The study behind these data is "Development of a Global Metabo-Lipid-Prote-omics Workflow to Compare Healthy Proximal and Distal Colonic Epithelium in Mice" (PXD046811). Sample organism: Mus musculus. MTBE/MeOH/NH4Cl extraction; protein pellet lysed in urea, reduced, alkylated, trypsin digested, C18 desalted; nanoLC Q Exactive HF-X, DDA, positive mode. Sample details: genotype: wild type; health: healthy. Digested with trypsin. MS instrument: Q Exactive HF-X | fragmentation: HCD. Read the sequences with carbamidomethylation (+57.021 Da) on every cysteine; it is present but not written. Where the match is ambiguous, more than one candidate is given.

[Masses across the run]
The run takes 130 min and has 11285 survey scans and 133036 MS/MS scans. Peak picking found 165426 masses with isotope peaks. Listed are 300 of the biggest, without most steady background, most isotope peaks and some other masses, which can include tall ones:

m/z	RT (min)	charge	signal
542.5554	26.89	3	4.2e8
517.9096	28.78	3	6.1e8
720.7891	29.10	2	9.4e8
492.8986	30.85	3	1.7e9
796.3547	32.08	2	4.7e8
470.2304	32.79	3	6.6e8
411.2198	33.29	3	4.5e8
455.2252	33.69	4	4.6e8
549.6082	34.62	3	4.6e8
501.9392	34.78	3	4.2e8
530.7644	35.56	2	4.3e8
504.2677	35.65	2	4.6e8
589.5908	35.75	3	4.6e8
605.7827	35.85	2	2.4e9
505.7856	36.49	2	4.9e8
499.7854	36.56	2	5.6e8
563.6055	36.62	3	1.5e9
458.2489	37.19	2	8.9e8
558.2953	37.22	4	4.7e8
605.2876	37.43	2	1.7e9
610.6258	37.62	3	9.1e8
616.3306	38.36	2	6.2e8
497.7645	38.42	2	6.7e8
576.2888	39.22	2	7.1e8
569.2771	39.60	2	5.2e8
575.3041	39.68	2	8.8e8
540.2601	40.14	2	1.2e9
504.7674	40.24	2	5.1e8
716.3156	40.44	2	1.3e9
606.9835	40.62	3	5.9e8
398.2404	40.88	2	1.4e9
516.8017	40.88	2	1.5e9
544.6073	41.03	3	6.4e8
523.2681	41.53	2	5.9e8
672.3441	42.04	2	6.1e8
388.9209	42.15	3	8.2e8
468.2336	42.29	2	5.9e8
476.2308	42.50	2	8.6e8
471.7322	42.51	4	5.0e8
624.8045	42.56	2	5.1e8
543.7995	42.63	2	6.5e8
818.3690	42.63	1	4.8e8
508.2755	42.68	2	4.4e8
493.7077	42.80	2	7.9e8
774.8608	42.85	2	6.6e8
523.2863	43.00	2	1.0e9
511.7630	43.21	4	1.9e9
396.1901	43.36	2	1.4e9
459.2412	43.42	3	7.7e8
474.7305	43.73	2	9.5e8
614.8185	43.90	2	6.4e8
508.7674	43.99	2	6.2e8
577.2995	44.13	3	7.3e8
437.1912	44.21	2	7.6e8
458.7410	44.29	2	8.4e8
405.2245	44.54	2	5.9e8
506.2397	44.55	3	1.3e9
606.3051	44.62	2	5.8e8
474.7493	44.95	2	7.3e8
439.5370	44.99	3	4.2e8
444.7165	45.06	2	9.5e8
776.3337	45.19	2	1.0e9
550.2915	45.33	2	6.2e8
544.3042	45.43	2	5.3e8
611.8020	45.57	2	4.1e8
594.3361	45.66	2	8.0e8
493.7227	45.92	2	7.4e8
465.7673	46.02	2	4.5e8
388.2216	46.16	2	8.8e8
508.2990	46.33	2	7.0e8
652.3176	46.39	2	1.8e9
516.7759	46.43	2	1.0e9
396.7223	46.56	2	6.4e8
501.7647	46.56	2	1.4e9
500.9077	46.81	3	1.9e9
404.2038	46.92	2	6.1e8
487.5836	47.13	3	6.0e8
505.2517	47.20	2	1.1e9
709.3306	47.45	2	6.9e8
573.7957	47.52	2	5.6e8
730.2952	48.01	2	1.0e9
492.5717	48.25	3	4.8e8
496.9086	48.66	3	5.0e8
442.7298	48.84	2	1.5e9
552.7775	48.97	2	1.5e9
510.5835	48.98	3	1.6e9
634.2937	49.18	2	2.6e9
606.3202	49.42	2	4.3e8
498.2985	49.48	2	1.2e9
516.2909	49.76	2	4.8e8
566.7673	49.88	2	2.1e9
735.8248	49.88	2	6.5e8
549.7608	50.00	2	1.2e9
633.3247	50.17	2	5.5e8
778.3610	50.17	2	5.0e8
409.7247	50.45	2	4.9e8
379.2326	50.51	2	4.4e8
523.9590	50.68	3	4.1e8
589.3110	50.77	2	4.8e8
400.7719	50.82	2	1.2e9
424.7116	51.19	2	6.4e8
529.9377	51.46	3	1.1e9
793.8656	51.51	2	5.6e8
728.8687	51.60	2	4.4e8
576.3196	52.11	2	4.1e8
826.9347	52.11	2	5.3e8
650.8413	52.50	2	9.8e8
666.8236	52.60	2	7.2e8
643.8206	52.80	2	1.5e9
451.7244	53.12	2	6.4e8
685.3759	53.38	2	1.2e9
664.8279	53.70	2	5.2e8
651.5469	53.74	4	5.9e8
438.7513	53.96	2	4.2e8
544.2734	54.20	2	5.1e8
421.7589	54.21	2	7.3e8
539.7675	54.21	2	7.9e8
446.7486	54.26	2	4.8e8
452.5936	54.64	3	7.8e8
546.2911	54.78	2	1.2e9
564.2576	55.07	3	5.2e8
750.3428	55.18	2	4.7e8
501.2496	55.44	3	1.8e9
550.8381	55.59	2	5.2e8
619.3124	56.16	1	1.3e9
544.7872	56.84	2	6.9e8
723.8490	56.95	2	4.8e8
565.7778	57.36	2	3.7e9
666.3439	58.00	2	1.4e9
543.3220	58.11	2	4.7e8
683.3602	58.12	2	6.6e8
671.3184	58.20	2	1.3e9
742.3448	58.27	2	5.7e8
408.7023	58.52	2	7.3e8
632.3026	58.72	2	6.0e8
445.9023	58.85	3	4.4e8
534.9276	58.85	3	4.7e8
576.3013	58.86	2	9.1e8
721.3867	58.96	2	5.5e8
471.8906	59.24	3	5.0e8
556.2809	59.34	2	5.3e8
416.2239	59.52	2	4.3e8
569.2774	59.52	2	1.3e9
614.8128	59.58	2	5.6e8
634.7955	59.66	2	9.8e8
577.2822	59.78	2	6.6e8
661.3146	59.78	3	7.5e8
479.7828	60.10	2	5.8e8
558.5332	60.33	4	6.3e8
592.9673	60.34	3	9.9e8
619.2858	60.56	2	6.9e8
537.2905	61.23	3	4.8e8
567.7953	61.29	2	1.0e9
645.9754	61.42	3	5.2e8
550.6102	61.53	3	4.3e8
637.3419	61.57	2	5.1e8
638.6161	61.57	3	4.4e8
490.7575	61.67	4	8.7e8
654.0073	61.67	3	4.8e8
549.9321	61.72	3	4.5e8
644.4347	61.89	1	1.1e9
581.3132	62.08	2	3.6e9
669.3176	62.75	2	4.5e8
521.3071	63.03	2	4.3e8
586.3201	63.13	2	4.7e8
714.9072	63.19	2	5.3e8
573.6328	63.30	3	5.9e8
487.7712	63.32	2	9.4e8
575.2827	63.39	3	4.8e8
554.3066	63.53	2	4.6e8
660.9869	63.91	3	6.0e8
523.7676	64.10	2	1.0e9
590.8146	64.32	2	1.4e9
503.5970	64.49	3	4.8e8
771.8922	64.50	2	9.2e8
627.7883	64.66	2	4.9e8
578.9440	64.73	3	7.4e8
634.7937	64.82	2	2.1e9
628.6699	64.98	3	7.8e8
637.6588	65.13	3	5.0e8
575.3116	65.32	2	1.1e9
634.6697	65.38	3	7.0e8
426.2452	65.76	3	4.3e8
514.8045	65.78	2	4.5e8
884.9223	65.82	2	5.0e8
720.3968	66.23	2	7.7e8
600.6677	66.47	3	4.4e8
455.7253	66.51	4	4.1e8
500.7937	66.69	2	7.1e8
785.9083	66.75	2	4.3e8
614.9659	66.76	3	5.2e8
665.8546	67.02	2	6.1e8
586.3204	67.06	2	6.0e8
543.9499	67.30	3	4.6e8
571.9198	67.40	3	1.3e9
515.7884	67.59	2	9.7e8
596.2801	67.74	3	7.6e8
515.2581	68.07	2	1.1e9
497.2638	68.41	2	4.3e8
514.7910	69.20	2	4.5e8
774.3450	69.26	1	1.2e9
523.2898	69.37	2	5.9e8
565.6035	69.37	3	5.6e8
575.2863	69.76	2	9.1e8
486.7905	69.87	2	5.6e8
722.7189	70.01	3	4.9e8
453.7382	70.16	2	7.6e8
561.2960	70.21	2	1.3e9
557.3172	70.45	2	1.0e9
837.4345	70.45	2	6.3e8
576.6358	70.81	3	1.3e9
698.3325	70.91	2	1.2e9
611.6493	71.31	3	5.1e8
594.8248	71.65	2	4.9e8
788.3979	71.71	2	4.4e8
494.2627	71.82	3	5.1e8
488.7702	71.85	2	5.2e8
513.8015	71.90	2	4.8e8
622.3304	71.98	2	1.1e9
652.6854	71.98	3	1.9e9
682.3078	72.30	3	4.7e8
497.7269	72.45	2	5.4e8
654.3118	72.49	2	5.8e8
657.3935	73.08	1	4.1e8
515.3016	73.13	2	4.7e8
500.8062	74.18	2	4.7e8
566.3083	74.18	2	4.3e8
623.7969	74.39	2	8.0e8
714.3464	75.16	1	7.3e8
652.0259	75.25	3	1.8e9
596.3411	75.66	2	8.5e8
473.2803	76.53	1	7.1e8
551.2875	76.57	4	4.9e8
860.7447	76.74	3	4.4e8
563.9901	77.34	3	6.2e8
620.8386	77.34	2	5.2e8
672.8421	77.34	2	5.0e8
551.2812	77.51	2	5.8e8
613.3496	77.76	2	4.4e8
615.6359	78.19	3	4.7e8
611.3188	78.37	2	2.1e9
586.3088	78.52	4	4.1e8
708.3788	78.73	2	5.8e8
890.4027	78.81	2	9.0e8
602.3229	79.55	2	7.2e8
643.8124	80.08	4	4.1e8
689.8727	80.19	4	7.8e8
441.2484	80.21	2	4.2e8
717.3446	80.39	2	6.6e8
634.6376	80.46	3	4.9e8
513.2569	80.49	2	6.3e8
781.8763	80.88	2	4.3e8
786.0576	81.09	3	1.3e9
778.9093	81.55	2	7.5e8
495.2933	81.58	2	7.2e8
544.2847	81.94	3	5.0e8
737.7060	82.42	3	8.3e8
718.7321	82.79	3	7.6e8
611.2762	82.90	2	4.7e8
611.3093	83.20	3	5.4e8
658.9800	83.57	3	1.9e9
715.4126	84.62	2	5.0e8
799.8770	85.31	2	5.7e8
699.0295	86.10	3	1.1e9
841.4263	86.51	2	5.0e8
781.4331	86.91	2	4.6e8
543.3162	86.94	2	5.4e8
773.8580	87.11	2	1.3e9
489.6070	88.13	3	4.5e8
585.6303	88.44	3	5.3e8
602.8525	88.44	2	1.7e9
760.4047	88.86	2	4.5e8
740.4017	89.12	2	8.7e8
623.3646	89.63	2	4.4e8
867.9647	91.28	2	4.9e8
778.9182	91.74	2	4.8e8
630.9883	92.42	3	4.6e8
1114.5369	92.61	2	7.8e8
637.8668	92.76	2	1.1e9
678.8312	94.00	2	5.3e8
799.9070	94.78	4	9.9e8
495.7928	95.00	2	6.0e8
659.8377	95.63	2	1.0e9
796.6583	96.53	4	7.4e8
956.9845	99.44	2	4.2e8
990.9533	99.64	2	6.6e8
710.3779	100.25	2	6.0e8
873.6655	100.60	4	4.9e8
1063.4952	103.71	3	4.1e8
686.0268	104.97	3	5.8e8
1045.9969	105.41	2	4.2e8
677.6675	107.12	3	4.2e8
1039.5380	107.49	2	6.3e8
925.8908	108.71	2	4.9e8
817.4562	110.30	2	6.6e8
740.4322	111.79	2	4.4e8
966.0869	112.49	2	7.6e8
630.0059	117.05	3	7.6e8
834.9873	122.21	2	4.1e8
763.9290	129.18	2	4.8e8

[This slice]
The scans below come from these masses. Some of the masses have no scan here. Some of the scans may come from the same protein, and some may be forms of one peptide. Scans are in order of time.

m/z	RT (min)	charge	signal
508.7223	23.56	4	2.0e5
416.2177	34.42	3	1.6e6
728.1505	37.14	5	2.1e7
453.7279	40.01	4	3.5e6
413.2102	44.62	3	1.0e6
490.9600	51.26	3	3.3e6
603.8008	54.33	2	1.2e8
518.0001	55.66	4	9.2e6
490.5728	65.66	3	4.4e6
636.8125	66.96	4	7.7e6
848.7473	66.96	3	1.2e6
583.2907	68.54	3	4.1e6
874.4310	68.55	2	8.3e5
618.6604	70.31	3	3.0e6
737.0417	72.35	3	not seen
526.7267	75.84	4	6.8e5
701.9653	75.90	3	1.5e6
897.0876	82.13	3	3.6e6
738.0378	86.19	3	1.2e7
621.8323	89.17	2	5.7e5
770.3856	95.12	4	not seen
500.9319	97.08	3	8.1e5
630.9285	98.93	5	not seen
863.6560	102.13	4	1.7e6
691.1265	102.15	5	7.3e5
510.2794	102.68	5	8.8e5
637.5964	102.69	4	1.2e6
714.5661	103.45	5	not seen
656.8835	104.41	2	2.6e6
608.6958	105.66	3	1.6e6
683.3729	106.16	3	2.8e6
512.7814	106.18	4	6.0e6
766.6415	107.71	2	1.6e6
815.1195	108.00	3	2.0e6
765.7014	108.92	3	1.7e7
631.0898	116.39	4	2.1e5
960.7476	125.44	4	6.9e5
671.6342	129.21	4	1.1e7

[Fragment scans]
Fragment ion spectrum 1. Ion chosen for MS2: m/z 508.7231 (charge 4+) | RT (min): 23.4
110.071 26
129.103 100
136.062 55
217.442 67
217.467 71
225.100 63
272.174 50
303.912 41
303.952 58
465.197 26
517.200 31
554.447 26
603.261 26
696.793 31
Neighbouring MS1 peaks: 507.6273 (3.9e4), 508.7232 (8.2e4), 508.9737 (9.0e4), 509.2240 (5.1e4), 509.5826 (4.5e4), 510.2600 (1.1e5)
Peaks accounted for:
517.200: y8 2+
696.793: y11 2+ +PYV
603.261: y15 3+
225.100: b2 +SH
129.103: y1-H2O
110.071: imm. H
Candidate sequences:
#1 SHTGEKPYVCEHEGCNK, probability 0.60

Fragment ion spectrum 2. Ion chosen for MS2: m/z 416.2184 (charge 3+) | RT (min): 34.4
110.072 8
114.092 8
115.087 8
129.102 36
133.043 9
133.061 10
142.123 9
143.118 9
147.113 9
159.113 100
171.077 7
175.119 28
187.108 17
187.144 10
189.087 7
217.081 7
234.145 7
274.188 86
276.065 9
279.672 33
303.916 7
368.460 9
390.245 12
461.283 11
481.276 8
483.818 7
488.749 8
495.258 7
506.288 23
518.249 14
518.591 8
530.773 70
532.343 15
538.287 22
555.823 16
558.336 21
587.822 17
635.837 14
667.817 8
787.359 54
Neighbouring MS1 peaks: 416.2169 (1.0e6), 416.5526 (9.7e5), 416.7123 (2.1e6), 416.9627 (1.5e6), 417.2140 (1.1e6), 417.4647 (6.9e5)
Peaks accounted for:
175.119: y1 +R
274.188: y2 +V
495.258: y8 2+
530.773: y9 2+ +A
187.108: b2 +SV
159.113: a2
Candidate sequences:
#1 SVASREEVDVR, probability 0.90

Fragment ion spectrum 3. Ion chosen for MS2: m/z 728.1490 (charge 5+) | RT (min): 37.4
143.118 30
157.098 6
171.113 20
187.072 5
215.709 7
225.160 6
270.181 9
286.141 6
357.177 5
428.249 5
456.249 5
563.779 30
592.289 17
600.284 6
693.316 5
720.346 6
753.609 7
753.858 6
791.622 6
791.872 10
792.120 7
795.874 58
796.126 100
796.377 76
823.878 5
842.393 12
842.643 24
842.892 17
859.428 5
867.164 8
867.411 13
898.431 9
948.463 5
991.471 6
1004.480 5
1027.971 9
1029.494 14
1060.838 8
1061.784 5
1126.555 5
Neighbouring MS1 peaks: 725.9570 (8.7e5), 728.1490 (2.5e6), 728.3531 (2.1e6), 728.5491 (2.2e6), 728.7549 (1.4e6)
Peaks accounted for: nothing assigned
Candidate sequences: unidentified

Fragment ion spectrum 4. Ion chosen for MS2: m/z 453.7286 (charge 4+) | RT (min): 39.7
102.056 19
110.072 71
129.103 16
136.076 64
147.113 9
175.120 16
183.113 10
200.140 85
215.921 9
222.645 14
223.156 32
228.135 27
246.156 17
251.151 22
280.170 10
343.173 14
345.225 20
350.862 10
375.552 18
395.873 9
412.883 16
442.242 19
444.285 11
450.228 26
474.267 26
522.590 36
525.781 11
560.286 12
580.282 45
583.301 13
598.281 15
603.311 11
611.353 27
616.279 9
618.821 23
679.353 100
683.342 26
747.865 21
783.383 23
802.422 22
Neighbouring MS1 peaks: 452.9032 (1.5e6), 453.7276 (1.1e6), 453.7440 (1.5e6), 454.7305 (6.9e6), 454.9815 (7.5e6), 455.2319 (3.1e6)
Peaks accounted for:
147.113: y1 +K
444.285: y4 +PSL
222.645: y4 2+
343.173: b3 +RGE
442.242: b4 +V
616.279: b10 2+
129.103: y1-H2O
102.056: imm. E
110.072: imm. H
136.076: imm. Y
Candidate sequences:
#1 RGEVYTCHVEHPSLK, probability 0.90

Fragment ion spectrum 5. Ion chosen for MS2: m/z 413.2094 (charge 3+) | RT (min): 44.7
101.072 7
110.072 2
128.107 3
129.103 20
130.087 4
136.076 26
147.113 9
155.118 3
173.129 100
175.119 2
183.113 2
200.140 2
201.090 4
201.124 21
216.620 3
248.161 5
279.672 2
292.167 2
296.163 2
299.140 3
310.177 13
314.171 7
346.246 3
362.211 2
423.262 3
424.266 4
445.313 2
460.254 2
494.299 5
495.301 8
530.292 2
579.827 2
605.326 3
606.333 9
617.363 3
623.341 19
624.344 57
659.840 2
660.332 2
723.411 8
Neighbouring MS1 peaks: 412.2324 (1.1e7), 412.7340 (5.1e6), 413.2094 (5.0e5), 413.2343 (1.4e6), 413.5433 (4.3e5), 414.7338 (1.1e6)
Peaks accounted for:
147.113: y1 +K
248.161: y2 +T
129.103: y1-H2O
130.087: y1-NH3
299.140: a2
136.076: imm. Y
Candidate sequences:
#1 YYGSYLKDTK, probability 0.60

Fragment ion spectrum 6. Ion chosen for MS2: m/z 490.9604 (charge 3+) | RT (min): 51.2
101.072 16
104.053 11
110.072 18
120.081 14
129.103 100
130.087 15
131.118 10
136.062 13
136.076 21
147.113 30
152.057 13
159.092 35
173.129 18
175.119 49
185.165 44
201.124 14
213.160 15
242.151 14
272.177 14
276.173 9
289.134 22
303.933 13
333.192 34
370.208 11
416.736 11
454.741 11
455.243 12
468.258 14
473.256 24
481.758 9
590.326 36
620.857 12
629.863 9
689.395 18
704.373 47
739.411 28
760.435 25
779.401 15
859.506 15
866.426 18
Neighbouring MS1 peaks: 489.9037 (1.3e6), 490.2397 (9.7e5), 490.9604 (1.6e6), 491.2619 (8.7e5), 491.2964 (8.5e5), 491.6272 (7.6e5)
Peaks accounted for:
147.113: y1 +K
590.326: y7
689.395: y8 +V
760.435: y9 +A
859.506: y10 +V
629.863: y14 2+
213.160: b2 +VL
129.103: y1-H2O
130.087: y1-NH3
620.857: y14-H2O 2+
185.165: a2
101.072: imm. Q
Candidate sequences:
#1 VLQATVVAVGSGGKGK, probability 0.90

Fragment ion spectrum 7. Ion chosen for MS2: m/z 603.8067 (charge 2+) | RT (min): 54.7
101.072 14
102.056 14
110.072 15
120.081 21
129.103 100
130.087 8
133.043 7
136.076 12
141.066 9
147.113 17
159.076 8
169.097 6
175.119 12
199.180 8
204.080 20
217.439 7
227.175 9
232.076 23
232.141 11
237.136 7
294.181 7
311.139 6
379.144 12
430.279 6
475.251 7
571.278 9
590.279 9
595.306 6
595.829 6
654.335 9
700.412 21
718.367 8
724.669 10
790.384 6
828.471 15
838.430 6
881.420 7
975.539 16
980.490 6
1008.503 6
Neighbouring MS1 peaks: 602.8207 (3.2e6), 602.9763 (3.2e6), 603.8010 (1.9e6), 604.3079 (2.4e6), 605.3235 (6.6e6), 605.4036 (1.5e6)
Peaks accounted for:
175.119: y1 +R
232.141: y2 +G
430.279: y4 +VV
700.412: y7 +GNV
828.471: y8 +Q
975.539: y9 +F
232.076: b2 +CA
379.144: b3 +F
133.043: a1
204.080: a2
101.072: imm. Q
120.081: imm. F
Candidate sequences:
#1 CAFQGNVVVGR, probability 0.99

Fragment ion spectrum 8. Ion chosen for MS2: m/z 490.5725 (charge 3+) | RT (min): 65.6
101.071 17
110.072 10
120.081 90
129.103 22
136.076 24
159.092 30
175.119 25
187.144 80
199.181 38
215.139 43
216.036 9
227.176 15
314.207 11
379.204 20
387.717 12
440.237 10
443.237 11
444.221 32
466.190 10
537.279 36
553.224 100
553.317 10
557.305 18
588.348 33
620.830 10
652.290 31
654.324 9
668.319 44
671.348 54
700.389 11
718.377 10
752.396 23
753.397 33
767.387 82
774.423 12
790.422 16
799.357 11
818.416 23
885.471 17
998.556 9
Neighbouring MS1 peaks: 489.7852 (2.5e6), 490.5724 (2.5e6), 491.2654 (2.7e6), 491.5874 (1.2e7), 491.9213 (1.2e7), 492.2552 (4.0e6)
Peaks accounted for:
175.119: y1 +R
466.190: y3 +CM
553.224: y4 +S
652.290: y5 +V
799.357: y6 +F
444.221: b4
557.305: b5 +L
671.348: b6 +N
818.416: b7 +F
654.324: b6-NH3
790.422: a7
120.081: imm. F
Candidate sequences:
#1 RTGELNFVSCMR, probability 0.99
Looks chimeric with: ACNQLGQFLQHR, 3+, precursor 491.25. Ions: y3 440.237, y4 553.317, y5 700.389, y7 885.471, y8 998.556

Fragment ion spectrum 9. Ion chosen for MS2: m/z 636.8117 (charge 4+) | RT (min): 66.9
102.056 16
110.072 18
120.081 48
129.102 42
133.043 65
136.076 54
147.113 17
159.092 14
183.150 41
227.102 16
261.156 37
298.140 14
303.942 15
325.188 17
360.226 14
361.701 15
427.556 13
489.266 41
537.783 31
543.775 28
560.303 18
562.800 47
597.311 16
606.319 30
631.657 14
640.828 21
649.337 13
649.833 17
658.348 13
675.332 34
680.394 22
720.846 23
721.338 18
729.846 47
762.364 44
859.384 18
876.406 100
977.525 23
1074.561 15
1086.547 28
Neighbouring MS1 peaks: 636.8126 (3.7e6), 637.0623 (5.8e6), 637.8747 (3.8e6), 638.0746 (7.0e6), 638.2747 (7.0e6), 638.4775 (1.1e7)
Peaks accounted for:
147.113: y1 +K
261.156: y2 +N
360.226: y3 +V
560.303: y5 +EA
675.332: y6 +D
762.364: y7 +S
876.406: y8 +N
1086.547: y10 +PL
543.775: y10 2+
680.394: b6
977.525: b9 +PAE
489.266: b9 2+
562.800: b10 2+ +F
606.319: b11 2+ +S
649.833: b12 2+ +S
729.846: b13 2+ +C
129.102: y1-H2O
859.384: y8-NH3
597.311: b11-H2O 2+
640.828: b12-H2O 2+
720.846: b13-H2O 2+
721.338: b13-NH3 2+
298.140: int. PAE
325.188: int. PLN
102.056: imm. E
110.072: imm. H
120.081: imm. F
133.043: imm. C(cam)
Candidate sequences:
#1 VKAHIMPAEFSSCPLNSDEAVNK, probability 0.99

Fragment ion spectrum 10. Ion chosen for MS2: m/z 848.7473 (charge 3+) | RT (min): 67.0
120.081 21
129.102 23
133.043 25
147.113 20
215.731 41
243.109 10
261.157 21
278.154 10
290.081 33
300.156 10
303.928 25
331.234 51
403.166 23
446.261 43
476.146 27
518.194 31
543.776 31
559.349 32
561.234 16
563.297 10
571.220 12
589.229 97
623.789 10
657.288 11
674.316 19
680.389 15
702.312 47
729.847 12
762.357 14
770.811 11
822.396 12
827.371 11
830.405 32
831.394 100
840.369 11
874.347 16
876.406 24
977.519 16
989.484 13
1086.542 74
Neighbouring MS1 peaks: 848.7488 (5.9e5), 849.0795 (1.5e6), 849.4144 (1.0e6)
Same neutral mass as scan 9, at another charge and at about the same time. The peaks in common include that scan's b9, b13 2+, y1, y2, y7, y8, y10 and y10 2+.
Peaks accounted for:
147.113: y1 +K
261.157: y2 +N
762.357: y7
876.406: y8 +N
989.484: y9 +L
1086.542: y10 +P
543.776: y10 2+
623.789: y11 2+ +C
680.389: b6
977.519: b9 +PAE
729.847: b13 2+
129.102: y1-H2O
702.312: y13-NH3 2+
840.369: y15-NH3 2+
300.156: int. EAV
120.081: imm. F
133.043: imm. C(cam)
Candidate sequences:
#1 VKAHIMPAEFSSCPLNSDEAVNK, probability 0.90

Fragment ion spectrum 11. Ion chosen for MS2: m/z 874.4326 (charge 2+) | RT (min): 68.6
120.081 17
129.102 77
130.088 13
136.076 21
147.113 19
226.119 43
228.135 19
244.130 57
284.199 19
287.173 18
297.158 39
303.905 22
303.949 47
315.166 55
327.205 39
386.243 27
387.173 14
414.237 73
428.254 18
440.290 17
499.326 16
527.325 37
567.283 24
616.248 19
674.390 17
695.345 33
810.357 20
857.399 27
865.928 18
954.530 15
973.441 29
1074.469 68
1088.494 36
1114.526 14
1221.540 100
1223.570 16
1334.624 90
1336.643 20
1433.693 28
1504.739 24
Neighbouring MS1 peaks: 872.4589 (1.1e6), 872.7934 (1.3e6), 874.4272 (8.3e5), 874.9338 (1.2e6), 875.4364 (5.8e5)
Peaks accounted for:
147.113: y1 +K
567.283: y4 +YQE
695.345: y5 +Q
810.357: y6 +D
973.441: y7 +Y
1074.469: y8 +T
1221.540: y9 +F
1334.624: y10 +L
1433.693: y11 +V
1504.739: y12 +A
244.130: b2 +DK
315.166: b3 +A
414.237: b4 +V
527.325: b5 +L
674.390: b6 +F
129.102: y1-H2O
130.088: y1-NH3
226.119: b2-H2O
297.158: b3-H2O
287.173: a3
386.243: a4
499.326: a5
865.928: prec-NH3 2+
284.199: int. AVL
120.081: imm. F
136.076: imm. Y
Candidate sequences:
#1 DKAVLFTYDQYQEK, probability 0.99

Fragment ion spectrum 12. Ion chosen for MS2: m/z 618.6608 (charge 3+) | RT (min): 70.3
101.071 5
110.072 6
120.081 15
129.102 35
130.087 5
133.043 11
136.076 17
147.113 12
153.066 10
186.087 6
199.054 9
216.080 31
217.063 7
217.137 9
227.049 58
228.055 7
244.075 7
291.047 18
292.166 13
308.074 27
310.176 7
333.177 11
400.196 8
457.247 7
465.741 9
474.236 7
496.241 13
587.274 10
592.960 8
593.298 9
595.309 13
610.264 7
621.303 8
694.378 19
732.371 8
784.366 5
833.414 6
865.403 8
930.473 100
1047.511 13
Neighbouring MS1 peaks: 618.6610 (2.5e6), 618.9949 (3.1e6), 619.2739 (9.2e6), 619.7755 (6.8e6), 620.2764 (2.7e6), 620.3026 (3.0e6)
Peaks accounted for:
333.177: y3 +KGE
496.241: y4 +Y
595.309: y5 +V
694.378: y6 +V
1047.511: b9
120.081: imm. F
136.076: imm. Y
Candidate sequences:
#1 VKVFETDNNIVVYKGE, probability 0.90

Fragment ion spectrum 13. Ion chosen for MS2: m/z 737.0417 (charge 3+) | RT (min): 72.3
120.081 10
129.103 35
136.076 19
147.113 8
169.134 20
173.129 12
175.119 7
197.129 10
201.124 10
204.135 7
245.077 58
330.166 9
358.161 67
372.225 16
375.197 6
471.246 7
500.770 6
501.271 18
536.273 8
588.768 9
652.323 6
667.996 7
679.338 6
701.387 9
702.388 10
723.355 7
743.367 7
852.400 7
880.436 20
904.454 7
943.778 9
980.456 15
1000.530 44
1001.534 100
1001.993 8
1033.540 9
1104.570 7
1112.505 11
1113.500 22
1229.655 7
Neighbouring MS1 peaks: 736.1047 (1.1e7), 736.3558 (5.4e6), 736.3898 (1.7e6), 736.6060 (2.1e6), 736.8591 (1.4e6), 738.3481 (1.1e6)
Peaks accounted for:
147.113: y1 +K
372.225: y3 +PQ
1033.540: y9
1229.655: y11 +PV
652.323: b5
723.355: b6 +A
852.400: b7 +E
980.456: b8 +Q
129.103: y1-H2O
Candidate sequences:
#1 HTVWQAEQPVSQMTTLPQK, probability 0.90

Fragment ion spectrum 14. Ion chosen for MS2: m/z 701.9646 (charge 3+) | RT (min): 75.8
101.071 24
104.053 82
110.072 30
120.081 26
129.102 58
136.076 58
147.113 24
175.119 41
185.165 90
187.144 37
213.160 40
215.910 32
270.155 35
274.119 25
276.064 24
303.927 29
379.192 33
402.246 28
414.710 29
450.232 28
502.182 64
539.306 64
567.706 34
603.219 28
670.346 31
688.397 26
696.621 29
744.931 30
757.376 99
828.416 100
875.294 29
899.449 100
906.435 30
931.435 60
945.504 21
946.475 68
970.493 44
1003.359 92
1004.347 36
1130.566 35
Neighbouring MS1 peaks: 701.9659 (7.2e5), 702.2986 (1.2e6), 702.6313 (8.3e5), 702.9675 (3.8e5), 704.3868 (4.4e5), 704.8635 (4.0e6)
Peaks accounted for:
175.119: y1 +R
402.246: y3 +QV
539.306: y4 +H
270.155: y4 2+
670.346: y5 +M
757.376: y6 +S
379.192: y6 2+
828.416: y7 +A
414.710: y7 2+
899.449: y8 +A
450.232: y8 2+
970.493: y9 +A
276.064: b2 +DC
875.294: b7
1003.359: b8 +Q
502.182: b8 2+
567.706: b9 2+ +M
603.219: b10 2+ +A
101.071: imm. Q
104.053: imm. M
110.072: imm. H
120.081: imm. F
Candidate sequences:
#1 DCADHFEQMAAASMHQVR, probability 0.99

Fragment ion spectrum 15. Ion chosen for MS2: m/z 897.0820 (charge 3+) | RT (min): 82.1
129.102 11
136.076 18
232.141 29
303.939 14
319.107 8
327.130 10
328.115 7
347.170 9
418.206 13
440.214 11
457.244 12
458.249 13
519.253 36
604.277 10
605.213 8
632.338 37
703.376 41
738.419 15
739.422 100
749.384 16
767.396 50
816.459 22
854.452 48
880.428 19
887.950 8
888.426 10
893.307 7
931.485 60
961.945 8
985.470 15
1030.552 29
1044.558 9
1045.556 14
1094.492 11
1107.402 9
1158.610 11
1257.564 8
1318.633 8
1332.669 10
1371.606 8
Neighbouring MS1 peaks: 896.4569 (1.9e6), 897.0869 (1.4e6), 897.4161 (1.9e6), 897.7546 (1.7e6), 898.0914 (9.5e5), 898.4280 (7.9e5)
Peaks accounted for:
232.141: y2 +GR
347.170: y3 +D
418.206: y4 +A
519.253: y5 +T
632.338: y6 +L
703.376: y7 +A
816.459: y8 +L
931.485: y9 +D
1030.552: y10 +V
1158.610: y11 +Q
1318.633: y12 +C
961.945: y17 2+
767.396: b7
1094.492: b10 +PDD
1257.564: b11 +Y
1371.606: b12 +N
457.244: y9-H2O 2+
749.384: b7-H2O
328.115: int. PDD
136.076: imm. Y
Candidate sequences:
#1 KSTYSSLPDDYNCQVDLALTADGR, probability 0.99

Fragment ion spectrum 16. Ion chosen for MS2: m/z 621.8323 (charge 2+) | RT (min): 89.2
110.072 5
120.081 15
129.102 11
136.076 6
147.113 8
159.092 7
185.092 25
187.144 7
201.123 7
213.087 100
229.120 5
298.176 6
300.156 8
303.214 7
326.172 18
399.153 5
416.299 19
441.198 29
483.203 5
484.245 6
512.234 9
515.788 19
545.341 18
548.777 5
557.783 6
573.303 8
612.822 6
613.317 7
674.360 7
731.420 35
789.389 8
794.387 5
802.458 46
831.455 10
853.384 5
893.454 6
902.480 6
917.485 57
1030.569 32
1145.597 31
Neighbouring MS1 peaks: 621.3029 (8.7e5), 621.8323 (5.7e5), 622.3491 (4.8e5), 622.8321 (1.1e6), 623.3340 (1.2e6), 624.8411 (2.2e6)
Peaks accounted for:
147.113: y1 +K
303.214: y2 +R
416.299: y3 +L
545.341: y4 +E
731.420: y5 +W
802.458: y6 +A
917.485: y7 +D
1030.569: y8 +I
515.788: y8 2+
1145.597: y9 +D
573.303: y9 2+
213.087: b2 +PD
326.172: b3 +I
441.198: b4 +D
512.234: b5 +A
548.777: b9 2+
129.102: y1-H2O
185.092: a2
298.176: a3
612.822: prec-H2O 2+
613.317: prec-NH3 2+
201.123: int. DI-CO
229.120: int. DI
300.156: int. IDA
159.092: imm. W
Candidate sequences:
#1 PDIDAWELRK, probability 0.99

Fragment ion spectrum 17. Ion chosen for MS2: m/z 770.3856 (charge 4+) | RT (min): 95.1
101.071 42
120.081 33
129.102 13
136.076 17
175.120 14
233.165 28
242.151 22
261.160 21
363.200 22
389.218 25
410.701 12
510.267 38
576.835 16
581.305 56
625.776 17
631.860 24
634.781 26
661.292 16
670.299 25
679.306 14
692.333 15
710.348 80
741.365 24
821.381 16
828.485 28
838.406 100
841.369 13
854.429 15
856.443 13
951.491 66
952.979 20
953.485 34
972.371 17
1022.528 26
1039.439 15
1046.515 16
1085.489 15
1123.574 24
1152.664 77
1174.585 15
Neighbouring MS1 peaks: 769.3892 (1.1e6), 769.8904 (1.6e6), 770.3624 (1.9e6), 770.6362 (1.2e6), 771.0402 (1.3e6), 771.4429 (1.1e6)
Peaks accounted for:
175.120: y1 +R
741.365: y7
952.979: y18 2+
1174.585: b10
101.071: imm. Q
120.081: imm. F
136.076: imm. Y
953.485: y18 2+ 13C
Candidate sequences:
#1 FTTIRPNESQPSDGITGLYFLSGAVHDR, probability 0.60

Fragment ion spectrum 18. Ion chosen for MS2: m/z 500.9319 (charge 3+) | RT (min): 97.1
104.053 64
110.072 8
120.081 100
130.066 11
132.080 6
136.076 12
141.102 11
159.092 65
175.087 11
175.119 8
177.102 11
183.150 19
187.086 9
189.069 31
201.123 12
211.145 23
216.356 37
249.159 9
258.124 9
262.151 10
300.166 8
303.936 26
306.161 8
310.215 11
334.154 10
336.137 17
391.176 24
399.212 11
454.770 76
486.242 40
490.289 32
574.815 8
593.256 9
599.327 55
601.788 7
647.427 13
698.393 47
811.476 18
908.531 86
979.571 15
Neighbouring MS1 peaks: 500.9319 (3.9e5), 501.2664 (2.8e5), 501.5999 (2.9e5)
Peaks accounted for:
175.119: y1 +R
262.151: y2 +S
399.212: y3 +H
486.242: y4 +S
599.327: y5 +L
300.166: y5 2+
698.393: y6 +V
811.476: y7 +L
908.531: y8 +P
454.770: y8 2+
979.571: y9 +A
490.289: y9 2+
189.069: b2 +MG
336.137: b3 +F
593.256: b5 +WA
574.815: y10-NH3 2+
183.150: int. PL-CO
201.123: int. LS
211.145: int. PL
258.124: int. WA
306.161: int. FW-CO
310.215: int. PLV
334.154: int. FW
391.176: int. GFW
104.053: imm. M
110.072: imm. H
120.081: imm. F
159.092: imm. W
Candidate sequences:
#1 MGFWAPLVLSHSR, probability 0.99

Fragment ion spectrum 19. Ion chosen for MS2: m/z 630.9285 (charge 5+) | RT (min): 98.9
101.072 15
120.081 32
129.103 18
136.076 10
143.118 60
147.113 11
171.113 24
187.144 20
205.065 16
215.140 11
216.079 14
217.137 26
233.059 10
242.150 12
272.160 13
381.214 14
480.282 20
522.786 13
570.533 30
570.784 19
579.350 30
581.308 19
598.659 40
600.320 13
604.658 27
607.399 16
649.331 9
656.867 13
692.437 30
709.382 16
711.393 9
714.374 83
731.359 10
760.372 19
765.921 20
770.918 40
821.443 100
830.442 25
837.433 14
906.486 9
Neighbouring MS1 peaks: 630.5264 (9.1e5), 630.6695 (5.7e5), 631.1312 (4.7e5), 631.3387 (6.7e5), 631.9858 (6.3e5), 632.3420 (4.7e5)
Peaks accounted for:
147.113: y1 +K
381.214: y3 +YA
480.282: y4 +V
579.350: y5 +V
692.437: y6 +L
837.433: b14 2+
649.331: b17 3+ +TNG
129.103: y1-H2O
120.081: imm. F
136.076: imm. Y
Candidate sequences:
#1 KGDHYVLN(deam)GNKFWITNGPDADILVVYAK with an M+2 precursor, probability 0.60
#2 KGDHYVLNGNKFWITN(deam)GPDADILVVYAK with an M+2 precursor, probability 0.20
#3 KGDHYVLNGN(deam)KFWITNGPDADILVVYAK with an M+2 precursor, probability 0.10

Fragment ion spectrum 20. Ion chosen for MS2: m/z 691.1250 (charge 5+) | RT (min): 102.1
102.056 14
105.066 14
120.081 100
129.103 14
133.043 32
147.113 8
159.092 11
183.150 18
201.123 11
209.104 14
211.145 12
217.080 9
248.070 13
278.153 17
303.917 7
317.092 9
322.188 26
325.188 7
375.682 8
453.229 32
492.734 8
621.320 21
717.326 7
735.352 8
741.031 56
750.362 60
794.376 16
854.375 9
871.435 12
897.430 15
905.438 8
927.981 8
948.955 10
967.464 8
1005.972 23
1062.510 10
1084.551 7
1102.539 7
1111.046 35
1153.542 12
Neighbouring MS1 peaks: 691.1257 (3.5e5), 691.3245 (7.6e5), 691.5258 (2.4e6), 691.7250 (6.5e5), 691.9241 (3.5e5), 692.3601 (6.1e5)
Peaks accounted for:
147.113: y1 +K
278.153: y2 +M
717.326: y5 +FYE
967.464: y7 +LH
1153.542: y8 +W
905.438: y14 2+
948.955: y15 2+ +S
1005.972: y16 2+ +N
1062.510: y17 2+ +L
1111.046: y18 2+ +P
741.031: y18 3+
794.376: y19 3+ +C
209.104: b2 +AH
322.188: b3 +I
453.229: b4 +M
621.320: b6 +PA
750.362: b7 +E
375.682: b7 2+
897.430: b8 +F
492.734: b9 2+ +S
129.103: y1-H2O
1102.539: y18-NH3 2+
183.150: int. PL-CO
211.145: int. PL
248.070: int. SC
325.188: int. PLN
102.056: imm. E
120.081: imm. F
133.043: imm. C(cam)
159.092: imm. W
Candidate sequences:
#1 AHIMPAEFSSCPLNSDEAVNKWLHFYEMK, probability 0.99

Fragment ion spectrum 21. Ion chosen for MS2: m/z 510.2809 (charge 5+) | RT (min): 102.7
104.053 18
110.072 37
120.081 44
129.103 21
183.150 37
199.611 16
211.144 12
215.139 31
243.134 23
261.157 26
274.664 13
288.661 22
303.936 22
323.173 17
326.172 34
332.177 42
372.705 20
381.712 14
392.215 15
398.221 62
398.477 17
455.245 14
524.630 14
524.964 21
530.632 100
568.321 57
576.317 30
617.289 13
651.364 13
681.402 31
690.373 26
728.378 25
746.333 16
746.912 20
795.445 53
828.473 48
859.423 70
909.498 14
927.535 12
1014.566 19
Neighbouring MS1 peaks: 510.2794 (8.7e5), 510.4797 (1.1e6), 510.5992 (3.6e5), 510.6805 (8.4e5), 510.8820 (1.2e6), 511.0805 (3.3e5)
Peaks accounted for:
261.157: y3 +GGK
398.221: y4 +H
199.611: y4 2+
568.321: y6 +GI
681.402: y7 +L
828.473: y8 +F
927.535: y9 +V
1014.566: y10 +S
576.317: y11 2+ +H
690.373: y13 2+ +DL
746.912: y14 2+ +I
795.445: y15 2+ +P
530.632: y15 3+
243.134: b2 +LE
728.378: b6
859.423: b7 +M
129.103: y1-H2O
215.139: a2
183.150: int. PI-CO
211.144: int. PI
326.172: int. PID
104.053: imm. M
110.072: imm. H
120.081: imm. F
Candidate sequences:
#1 LEEKIDMVPIDLHSVFLGIHGGK, probability 0.99

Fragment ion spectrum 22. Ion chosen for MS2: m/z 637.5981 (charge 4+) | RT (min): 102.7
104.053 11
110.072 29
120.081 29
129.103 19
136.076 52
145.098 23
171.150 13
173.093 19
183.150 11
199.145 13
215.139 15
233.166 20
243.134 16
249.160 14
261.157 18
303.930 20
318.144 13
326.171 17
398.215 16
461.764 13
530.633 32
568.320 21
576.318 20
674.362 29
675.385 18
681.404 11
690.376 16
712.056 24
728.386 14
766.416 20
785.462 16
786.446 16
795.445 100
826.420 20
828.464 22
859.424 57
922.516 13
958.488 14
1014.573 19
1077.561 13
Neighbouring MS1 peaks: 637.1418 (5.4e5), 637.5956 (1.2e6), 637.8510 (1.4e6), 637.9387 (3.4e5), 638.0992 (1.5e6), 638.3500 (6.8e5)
Same neutral mass as scan 21, in a different charge state and at about the same time. Recurring here: scan 21's y6, y7, y8, y10, y11 2+, y13 2+, y15 2+ and y15 3+.
Peaks accounted for:
261.157: y3 +GGK
398.215: y4 +H
568.320: y6 +GI
681.404: y7 +L
828.464: y8 +F
1014.573: y10 +SV
576.318: y11 2+ +H
690.376: y13 2+ +DL
795.445: y15 2+ +PI
530.633: y15 3+
243.134: b2 +LE
728.386: b6
859.424: b7 +M
958.488: b8 +V
129.103: y1-H2O
786.446: y15-H2O 2+
215.139: a2
326.171: int. PID
104.053: imm. M
110.072: imm. H
120.081: imm. F
Candidate sequences:
#1 LEEKIDMVPIDLHSVFLGIHGGK, probability 0.99

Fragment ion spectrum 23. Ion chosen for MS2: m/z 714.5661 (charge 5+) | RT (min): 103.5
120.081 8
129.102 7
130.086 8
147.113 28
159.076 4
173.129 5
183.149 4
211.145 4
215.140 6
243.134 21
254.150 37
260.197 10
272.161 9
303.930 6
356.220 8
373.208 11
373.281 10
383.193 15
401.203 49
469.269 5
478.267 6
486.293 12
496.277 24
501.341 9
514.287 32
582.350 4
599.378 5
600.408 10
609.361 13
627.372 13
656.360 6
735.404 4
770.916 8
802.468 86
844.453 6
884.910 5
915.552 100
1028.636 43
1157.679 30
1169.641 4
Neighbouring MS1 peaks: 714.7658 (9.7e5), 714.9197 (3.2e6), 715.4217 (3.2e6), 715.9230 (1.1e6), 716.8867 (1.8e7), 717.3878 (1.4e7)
Peaks accounted for:
147.113: y1 +K
486.293: y9 2+
627.372: y12 2+ +GQP
735.404: y14 2+ +SE
770.916: y15 2+ +A
514.287: y15 3+
844.453: y16 2+ +F
884.910: b15 2+
129.102: y1-H2O
130.086: y1-NH3
120.081: imm. F
Candidate sequences:
#1 YSQKYHDFGCALLANLFASEGQPGKVIEVQAK, probability 0.60
Looks chimeric with: GTIEILSDVQLIK, 2+, precursor 714.92. Ions: b2 159.076, y2 260.197, b3 272.161, y3 373.281, b4 401.203, y4 501.341, y5 600.408, y7 802.468, y8 915.552, y9 1028.636, y10 1157.679, b11 1169.641

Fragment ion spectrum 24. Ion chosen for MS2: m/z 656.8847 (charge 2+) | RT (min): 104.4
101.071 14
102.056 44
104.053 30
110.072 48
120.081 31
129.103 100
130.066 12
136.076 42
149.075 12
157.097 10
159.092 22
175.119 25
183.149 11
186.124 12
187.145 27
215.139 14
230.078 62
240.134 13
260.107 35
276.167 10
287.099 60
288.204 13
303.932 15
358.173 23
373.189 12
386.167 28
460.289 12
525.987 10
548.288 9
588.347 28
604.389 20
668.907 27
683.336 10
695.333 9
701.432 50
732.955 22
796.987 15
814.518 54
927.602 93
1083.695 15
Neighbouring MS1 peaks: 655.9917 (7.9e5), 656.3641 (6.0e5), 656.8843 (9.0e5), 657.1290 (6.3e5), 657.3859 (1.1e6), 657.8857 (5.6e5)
Peaks accounted for:
175.119: y1 +R
276.167: y2 +T
460.289: y4 +AL
588.347: y5 +Q
701.432: y6 +L
814.518: y7 +L
927.602: y8 +L
1083.695: y10 +GV
230.078: b2 +ND
287.099: b3 +G
386.167: b4 +V
358.173: a4
101.071: imm. Q
Candidate sequences:
#1 NDGVLLLQALTR, probability 0.99

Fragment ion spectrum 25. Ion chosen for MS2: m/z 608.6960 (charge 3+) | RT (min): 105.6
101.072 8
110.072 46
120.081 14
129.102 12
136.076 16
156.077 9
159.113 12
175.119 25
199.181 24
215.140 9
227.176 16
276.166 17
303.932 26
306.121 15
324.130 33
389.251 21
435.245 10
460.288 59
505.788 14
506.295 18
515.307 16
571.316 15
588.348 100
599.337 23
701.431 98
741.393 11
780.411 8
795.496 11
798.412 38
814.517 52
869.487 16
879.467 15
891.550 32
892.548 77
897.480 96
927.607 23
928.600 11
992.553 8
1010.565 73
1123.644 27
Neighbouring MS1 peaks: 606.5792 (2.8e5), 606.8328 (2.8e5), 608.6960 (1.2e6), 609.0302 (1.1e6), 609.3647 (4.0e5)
Relative to scan 24, the neutral mass is about 511.31 Da heavier. Recurring here: scan 24's y1, y2, y4, y5, y6, y7 and y8. Shifted by that mass: scan 24's b2 to 741.393 (b6 here), b3 to 798.412 (b7 here), b4 to 897.480 (b8 here).
Peaks accounted for:
175.119: y1 +R
276.166: y2 +T
389.251: y3 +L
460.288: y4 +A
588.348: y5 +Q
701.431: y6 +L
814.517: y7 +L
927.607: y8 +L
741.393: b6
798.412: b7 +G
897.480: b8 +V
1010.565: b9 +L
505.788: b9 2+
1123.644: b10 +L
571.316: y5-NH3
879.467: b8-H2O
992.553: b9-H2O
215.140: a2
869.487: a8
199.181: int. II-CO
227.176: int. II
101.072: imm. Q
Candidate sequences:
#1 EIIRNDGVLLLQALTR, probability 0.99

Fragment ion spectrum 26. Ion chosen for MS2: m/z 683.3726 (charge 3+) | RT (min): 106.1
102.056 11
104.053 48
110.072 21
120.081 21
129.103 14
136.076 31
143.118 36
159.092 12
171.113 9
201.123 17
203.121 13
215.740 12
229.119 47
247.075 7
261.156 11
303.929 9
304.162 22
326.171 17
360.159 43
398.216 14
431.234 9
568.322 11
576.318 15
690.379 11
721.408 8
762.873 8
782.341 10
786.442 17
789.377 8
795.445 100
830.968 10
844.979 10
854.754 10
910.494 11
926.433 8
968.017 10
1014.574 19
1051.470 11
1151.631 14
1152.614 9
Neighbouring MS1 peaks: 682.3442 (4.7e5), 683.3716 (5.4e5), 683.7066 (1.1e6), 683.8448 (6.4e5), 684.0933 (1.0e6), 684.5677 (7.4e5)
Against scan 22, the neutral mass is about 499.27 Da lighter. Shared peaks include scan 22's y3, y4, y6, y10, y11 2+, y13 2+ and y15 2+. Shifted by that mass: that scan's b6 to 229.119 (b2 here), b7 to 360.159 (b3 here).
Peaks accounted for:
261.156: y3 +GGK
398.216: y4 +H
568.322: y6 +GI
1014.574: y10
1151.631: y11 +H
576.318: y11 2+
690.379: y13 2+ +DL
795.445: y15 2+ +PI
844.979: y16 2+ +V
910.494: y17 2+ +M
968.017: y18 2+ +D
229.119: b2 +ID
360.159: b3 +M
129.103: y1-H2O
786.442: y15-H2O 2+
201.123: a2
143.118: int. LG-CO
171.113: int. LG
247.075: int. DM
326.171: int. PID
104.053: imm. M
110.072: imm. H
120.081: imm. F
Candidate sequences:
#1 IDMVPIDLHSVFLGIHGGK, probability 0.99

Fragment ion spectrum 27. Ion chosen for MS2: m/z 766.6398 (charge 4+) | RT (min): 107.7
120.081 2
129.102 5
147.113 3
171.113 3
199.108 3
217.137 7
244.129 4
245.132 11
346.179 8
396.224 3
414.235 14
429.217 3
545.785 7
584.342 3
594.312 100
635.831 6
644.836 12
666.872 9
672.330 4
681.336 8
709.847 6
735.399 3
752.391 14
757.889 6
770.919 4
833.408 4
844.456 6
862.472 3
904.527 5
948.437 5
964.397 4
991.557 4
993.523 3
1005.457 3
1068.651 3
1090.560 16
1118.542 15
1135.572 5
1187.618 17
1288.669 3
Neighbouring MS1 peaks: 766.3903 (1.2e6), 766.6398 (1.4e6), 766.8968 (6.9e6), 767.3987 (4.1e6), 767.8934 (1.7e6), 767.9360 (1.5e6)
Peaks accounted for:
147.113: y1 +K
1068.651: y10
735.399: y14 2+
770.919: y15 2+ +A
844.456: y16 2+ +F
993.523: y19 2+ +ANL
964.397: b8
129.102: y1-H2O
120.081: imm. F
Candidate sequences:
#1 YHDFGCALLANLFASEGQPGKVIEVQAK with an M+1 precursor, probability 0.75
#2 YHDFGCALLAN(deam)LFASEGQPGKVIEVQAK, probability 0.15
The extra dalton could be deamidation or an isotope peak.

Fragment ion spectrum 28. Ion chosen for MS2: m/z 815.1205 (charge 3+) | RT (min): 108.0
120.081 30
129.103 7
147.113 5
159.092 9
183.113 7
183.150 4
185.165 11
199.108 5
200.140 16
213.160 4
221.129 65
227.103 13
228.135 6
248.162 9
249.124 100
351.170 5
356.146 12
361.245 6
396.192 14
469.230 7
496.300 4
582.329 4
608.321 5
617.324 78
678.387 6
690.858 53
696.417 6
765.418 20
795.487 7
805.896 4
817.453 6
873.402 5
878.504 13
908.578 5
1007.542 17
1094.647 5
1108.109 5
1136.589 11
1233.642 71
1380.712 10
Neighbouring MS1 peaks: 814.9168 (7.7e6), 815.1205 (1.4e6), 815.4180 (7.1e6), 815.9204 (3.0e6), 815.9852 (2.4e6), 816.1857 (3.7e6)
Peaks accounted for:
496.300: y4
696.417: y6 +SI
795.487: y7 +V
1094.647: y9 +WL
817.453: y13 2+
1108.109: y19 2+
228.135: b2 +QV
200.140: a2
159.092: imm. W
Candidate sequences:
#1 QVPLTAQAPQWQWLVSIHAIR with an M+1 precursor, probability 0.90

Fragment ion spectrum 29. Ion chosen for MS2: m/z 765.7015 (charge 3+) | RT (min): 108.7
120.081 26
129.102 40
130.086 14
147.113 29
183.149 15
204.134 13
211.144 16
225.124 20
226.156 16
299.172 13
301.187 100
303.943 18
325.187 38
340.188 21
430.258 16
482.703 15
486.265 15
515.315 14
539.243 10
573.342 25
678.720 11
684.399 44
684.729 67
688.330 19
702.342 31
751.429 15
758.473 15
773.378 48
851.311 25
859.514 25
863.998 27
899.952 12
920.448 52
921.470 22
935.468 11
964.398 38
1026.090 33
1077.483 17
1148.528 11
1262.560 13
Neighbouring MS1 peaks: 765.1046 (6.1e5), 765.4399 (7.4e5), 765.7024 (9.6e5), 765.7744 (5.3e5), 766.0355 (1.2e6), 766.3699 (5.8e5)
Peaks accounted for:
147.113: y1 +K
204.134: y2 +G
301.187: y3 +P
486.265: y5 +GQ
702.342: y7 +SE
773.378: y8 +A
920.448: y9 +F
851.311: b7
964.398: b8 +L
482.703: b8 2+
1077.483: b9 +L
539.243: b9 2+
1148.528: b10 +A
1262.560: b11 +N
688.330: b12 2+ +L
129.102: y1-H2O
130.086: y1-NH3
299.172: int. LAN
120.081: imm. F
Candidate sequences:
#1 YHDFGCALLANLFASEGQPGK, probability 0.99

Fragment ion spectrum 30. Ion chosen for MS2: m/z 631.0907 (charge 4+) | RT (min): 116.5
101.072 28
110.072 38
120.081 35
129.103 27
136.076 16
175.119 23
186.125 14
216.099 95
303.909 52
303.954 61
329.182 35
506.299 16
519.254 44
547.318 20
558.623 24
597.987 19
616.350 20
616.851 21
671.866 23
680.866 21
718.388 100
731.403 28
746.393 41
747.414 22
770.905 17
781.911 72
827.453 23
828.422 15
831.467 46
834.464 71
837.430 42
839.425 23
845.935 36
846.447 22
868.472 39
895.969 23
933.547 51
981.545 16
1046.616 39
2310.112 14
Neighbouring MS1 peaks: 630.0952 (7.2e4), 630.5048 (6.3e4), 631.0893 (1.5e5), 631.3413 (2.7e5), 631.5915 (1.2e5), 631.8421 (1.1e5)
Peaks accounted for:
175.119: y1 +R
519.254: y4 +QTD
731.403: y6 +VL
868.472: y7 +H
981.545: y8 +I
616.350: y10 2+ +HL
680.866: y11 2+ +E
746.393: y12 2+ +M
781.911: y13 2+ +A
845.935: y14 2+ +Q
718.388: b6
831.467: b7 +I
770.905: b13 2+
827.453: b14 2+ +I
895.969: b15 2+ +H
671.866: y11-H2O 2+
837.430: y14-NH3 2+
101.072: imm. Q
110.072: imm. H
136.076: imm. Y
616.851: y10 2+ 13C
Candidate sequences:
#1 YRLEVGIQAMEHLIHVLQTDR, probability 0.99

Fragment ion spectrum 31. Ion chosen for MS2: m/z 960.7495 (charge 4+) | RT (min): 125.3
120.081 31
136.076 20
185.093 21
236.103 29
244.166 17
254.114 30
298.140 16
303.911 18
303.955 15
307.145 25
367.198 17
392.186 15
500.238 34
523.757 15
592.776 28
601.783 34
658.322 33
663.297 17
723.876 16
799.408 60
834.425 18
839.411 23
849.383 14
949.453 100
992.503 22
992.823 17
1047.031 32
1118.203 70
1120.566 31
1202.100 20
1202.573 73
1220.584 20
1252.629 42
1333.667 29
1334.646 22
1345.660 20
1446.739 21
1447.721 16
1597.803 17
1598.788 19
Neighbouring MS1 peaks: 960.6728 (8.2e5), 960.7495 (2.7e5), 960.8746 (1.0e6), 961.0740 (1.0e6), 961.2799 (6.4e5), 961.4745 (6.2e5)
Peaks accounted for: nothing assigned
Candidate sequences: unidentified

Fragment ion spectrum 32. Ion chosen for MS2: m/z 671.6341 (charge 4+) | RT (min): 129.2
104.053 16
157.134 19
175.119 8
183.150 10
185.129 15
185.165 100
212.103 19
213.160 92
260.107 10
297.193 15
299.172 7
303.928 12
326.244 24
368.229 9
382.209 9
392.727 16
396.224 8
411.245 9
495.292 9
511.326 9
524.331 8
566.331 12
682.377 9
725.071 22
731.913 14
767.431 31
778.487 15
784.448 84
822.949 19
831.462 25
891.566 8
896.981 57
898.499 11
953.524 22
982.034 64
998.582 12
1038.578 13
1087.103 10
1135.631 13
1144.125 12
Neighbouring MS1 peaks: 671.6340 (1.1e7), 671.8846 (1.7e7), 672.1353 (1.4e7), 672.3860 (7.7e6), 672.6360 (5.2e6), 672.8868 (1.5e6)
Peaks accounted for:
175.119: y1 +R
411.245: y3 +HV
524.331: y4 +L
784.448: y6 +PY
392.727: y6 2+
998.582: y8 +TI
1135.631: y9 +H
682.377: y11 2+ +LD
731.913: y12 2+ +V
767.431: y13 2+ +A
831.462: y14 2+ +Q
896.981: y15 2+ +M
953.524: y16 2+ +I
982.034: y17 2+ +G
1038.578: y18 2+ +L
1087.103: y19 2+ +P
725.071: y19 3+
1144.125: y21 2+ +GG
213.160: b2 +LV
326.244: b3 +L
511.326: b6 +AGG
778.487: b9 +PLG
891.566: b10 +I
822.949: y14-NH3 2+
185.165: a2
157.134: int. LA-CO
185.129: int. LA
212.103: int. GGP
260.107: int. MQ
299.172: int. QAV
104.053: imm. M
Candidate sequences:
#1 LVLAGGPLGIMQAVLDHTIPYLHVR, probability 0.99

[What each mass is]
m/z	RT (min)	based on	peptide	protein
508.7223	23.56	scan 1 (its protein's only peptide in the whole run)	SHTGEKPYVCEHEGCNK (uncertain)	Gli2 (or a close relative), if the peptide is right (rests on one peptide)
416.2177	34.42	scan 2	SVASREEVDVR	Hars1
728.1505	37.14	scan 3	no label	-
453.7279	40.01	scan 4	RGEVYTCHVEHPSLK	H2-Ab1 (or a close relative)
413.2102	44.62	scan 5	YYGSYLKDTK (uncertain)	Stk24, if the peptide is right
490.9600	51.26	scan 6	VLQATVVAVGSGGKGK	Hspe1
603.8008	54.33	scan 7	CAFQGNVVVGR	Fdxr
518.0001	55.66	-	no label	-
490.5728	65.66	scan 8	RTGELNFVSCMR	Ester hydrolase C11orf54 homolog (Q91V76)
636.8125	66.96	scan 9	VKAHIMPAEFSSCPLNSDEAVNK	Ester hydrolase C11orf54 homolog (Q91V76)
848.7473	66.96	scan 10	VKAHIMPAEFSSCPLNSDEAVNK	Ester hydrolase C11orf54 homolog (Q91V76)
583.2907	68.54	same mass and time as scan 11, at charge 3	DKAVLFTYDQYQEK	Adipoq
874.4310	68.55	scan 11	DKAVLFTYDQYQEK	Adipoq
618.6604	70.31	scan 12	VKVFETDNNIVVYKGE	Pts
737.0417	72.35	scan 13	HTVWQAEQPVSQMTTLPQK	Ptgis
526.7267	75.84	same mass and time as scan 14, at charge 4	DCADHFEQMAAASMHQVR	Qsox1
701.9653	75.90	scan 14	DCADHFEQMAAASMHQVR	Qsox1
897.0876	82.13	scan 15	KSTYSSLPDDYNCQVDLALTADGR	Mrpl42
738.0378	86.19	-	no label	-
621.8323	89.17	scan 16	PDIDAWELRK	Cox5a
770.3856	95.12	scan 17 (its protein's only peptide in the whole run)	FTTIRPNESQPSDGITGLYFLSGAVHDR (uncertain)	Wdr43, if the peptide is right (rests on one peptide)
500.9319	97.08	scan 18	MGFWAPLVLSHSR	Chmp7
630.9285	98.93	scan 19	KGDHYVLN(deam)GNKFWITNGPDADILVVYAK with an M+2 precursor (uncertain)	Ivd
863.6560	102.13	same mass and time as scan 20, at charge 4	AHIMPAEFSSCPLNSDEAVNKWLHFYEMK	Ester hydrolase C11orf54 homolog (Q91V76)
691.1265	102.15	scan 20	AHIMPAEFSSCPLNSDEAVNKWLHFYEMK	Ester hydrolase C11orf54 homolog (Q91V76)
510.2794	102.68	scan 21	LEEKIDMVPIDLHSVFLGIHGGK	Il1rn
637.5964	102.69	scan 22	LEEKIDMVPIDLHSVFLGIHGGK	Il1rn
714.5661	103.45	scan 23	YSQKYHDFGCALLANLFASEGQPGKVIEVQAK (uncertain)	Ester hydrolase C11orf54 homolog (Q91V76), if the peptide is right
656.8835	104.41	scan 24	NDGVLLLQALTR	Uso1
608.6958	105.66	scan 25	EIIRNDGVLLLQALTR	Uso1
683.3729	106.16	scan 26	IDMVPIDLHSVFLGIHGGK	Il1rn
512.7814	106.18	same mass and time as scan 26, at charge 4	IDMVPIDLHSVFLGIHGGK	Il1rn
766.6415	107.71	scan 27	YHDFGCALLANLFASEGQPGKVIEVQAK with an M+1 precursor (uncertain)	Ester hydrolase C11orf54 homolog (Q91V76)
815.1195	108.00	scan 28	QVPLTAQAPQWQWLVSIHAIR with an M+1 precursor	Ppm1f
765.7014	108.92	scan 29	YHDFGCALLANLFASEGQPGK	Ester hydrolase C11orf54 homolog (Q91V76)
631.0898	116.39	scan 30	YRLEVGIQAMEHLIHVLQTDR	Uso1
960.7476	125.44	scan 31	no label	-
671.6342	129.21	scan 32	LVLAGGPLGIMQAVLDHTIPYLHVR	Ivd

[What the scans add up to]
- Scans 8, 9, 10, 20, 27 and 29: 5 peptides of Ester hydrolase C11orf54 homolog (Q91V76). These scans cover residues 149-176, 178-189 and 214-244 of its 315 residues. Scan 23 may belong here too.
- Scans 19 and 32: 2 peptides of Isovaleryl-CoA dehydrogenase, mitochondrial (Ivd, Q9JHI5). These scans cover residues 184-211 and 286-310 of its 424 residues.
- Scans 21, 22 and 26: 2 peptides of Interleukin-1 receptor antagonist protein (Il1rn, P25085). These scans cover residues 68-90 of its 178 residues.
- Scans 24, 25 and 30: 3 peptides of General vesicular transport factor p115 (Uso1, Q9Z1Z0). These scans cover residues 53-73 and 180-195 of its 959 residues.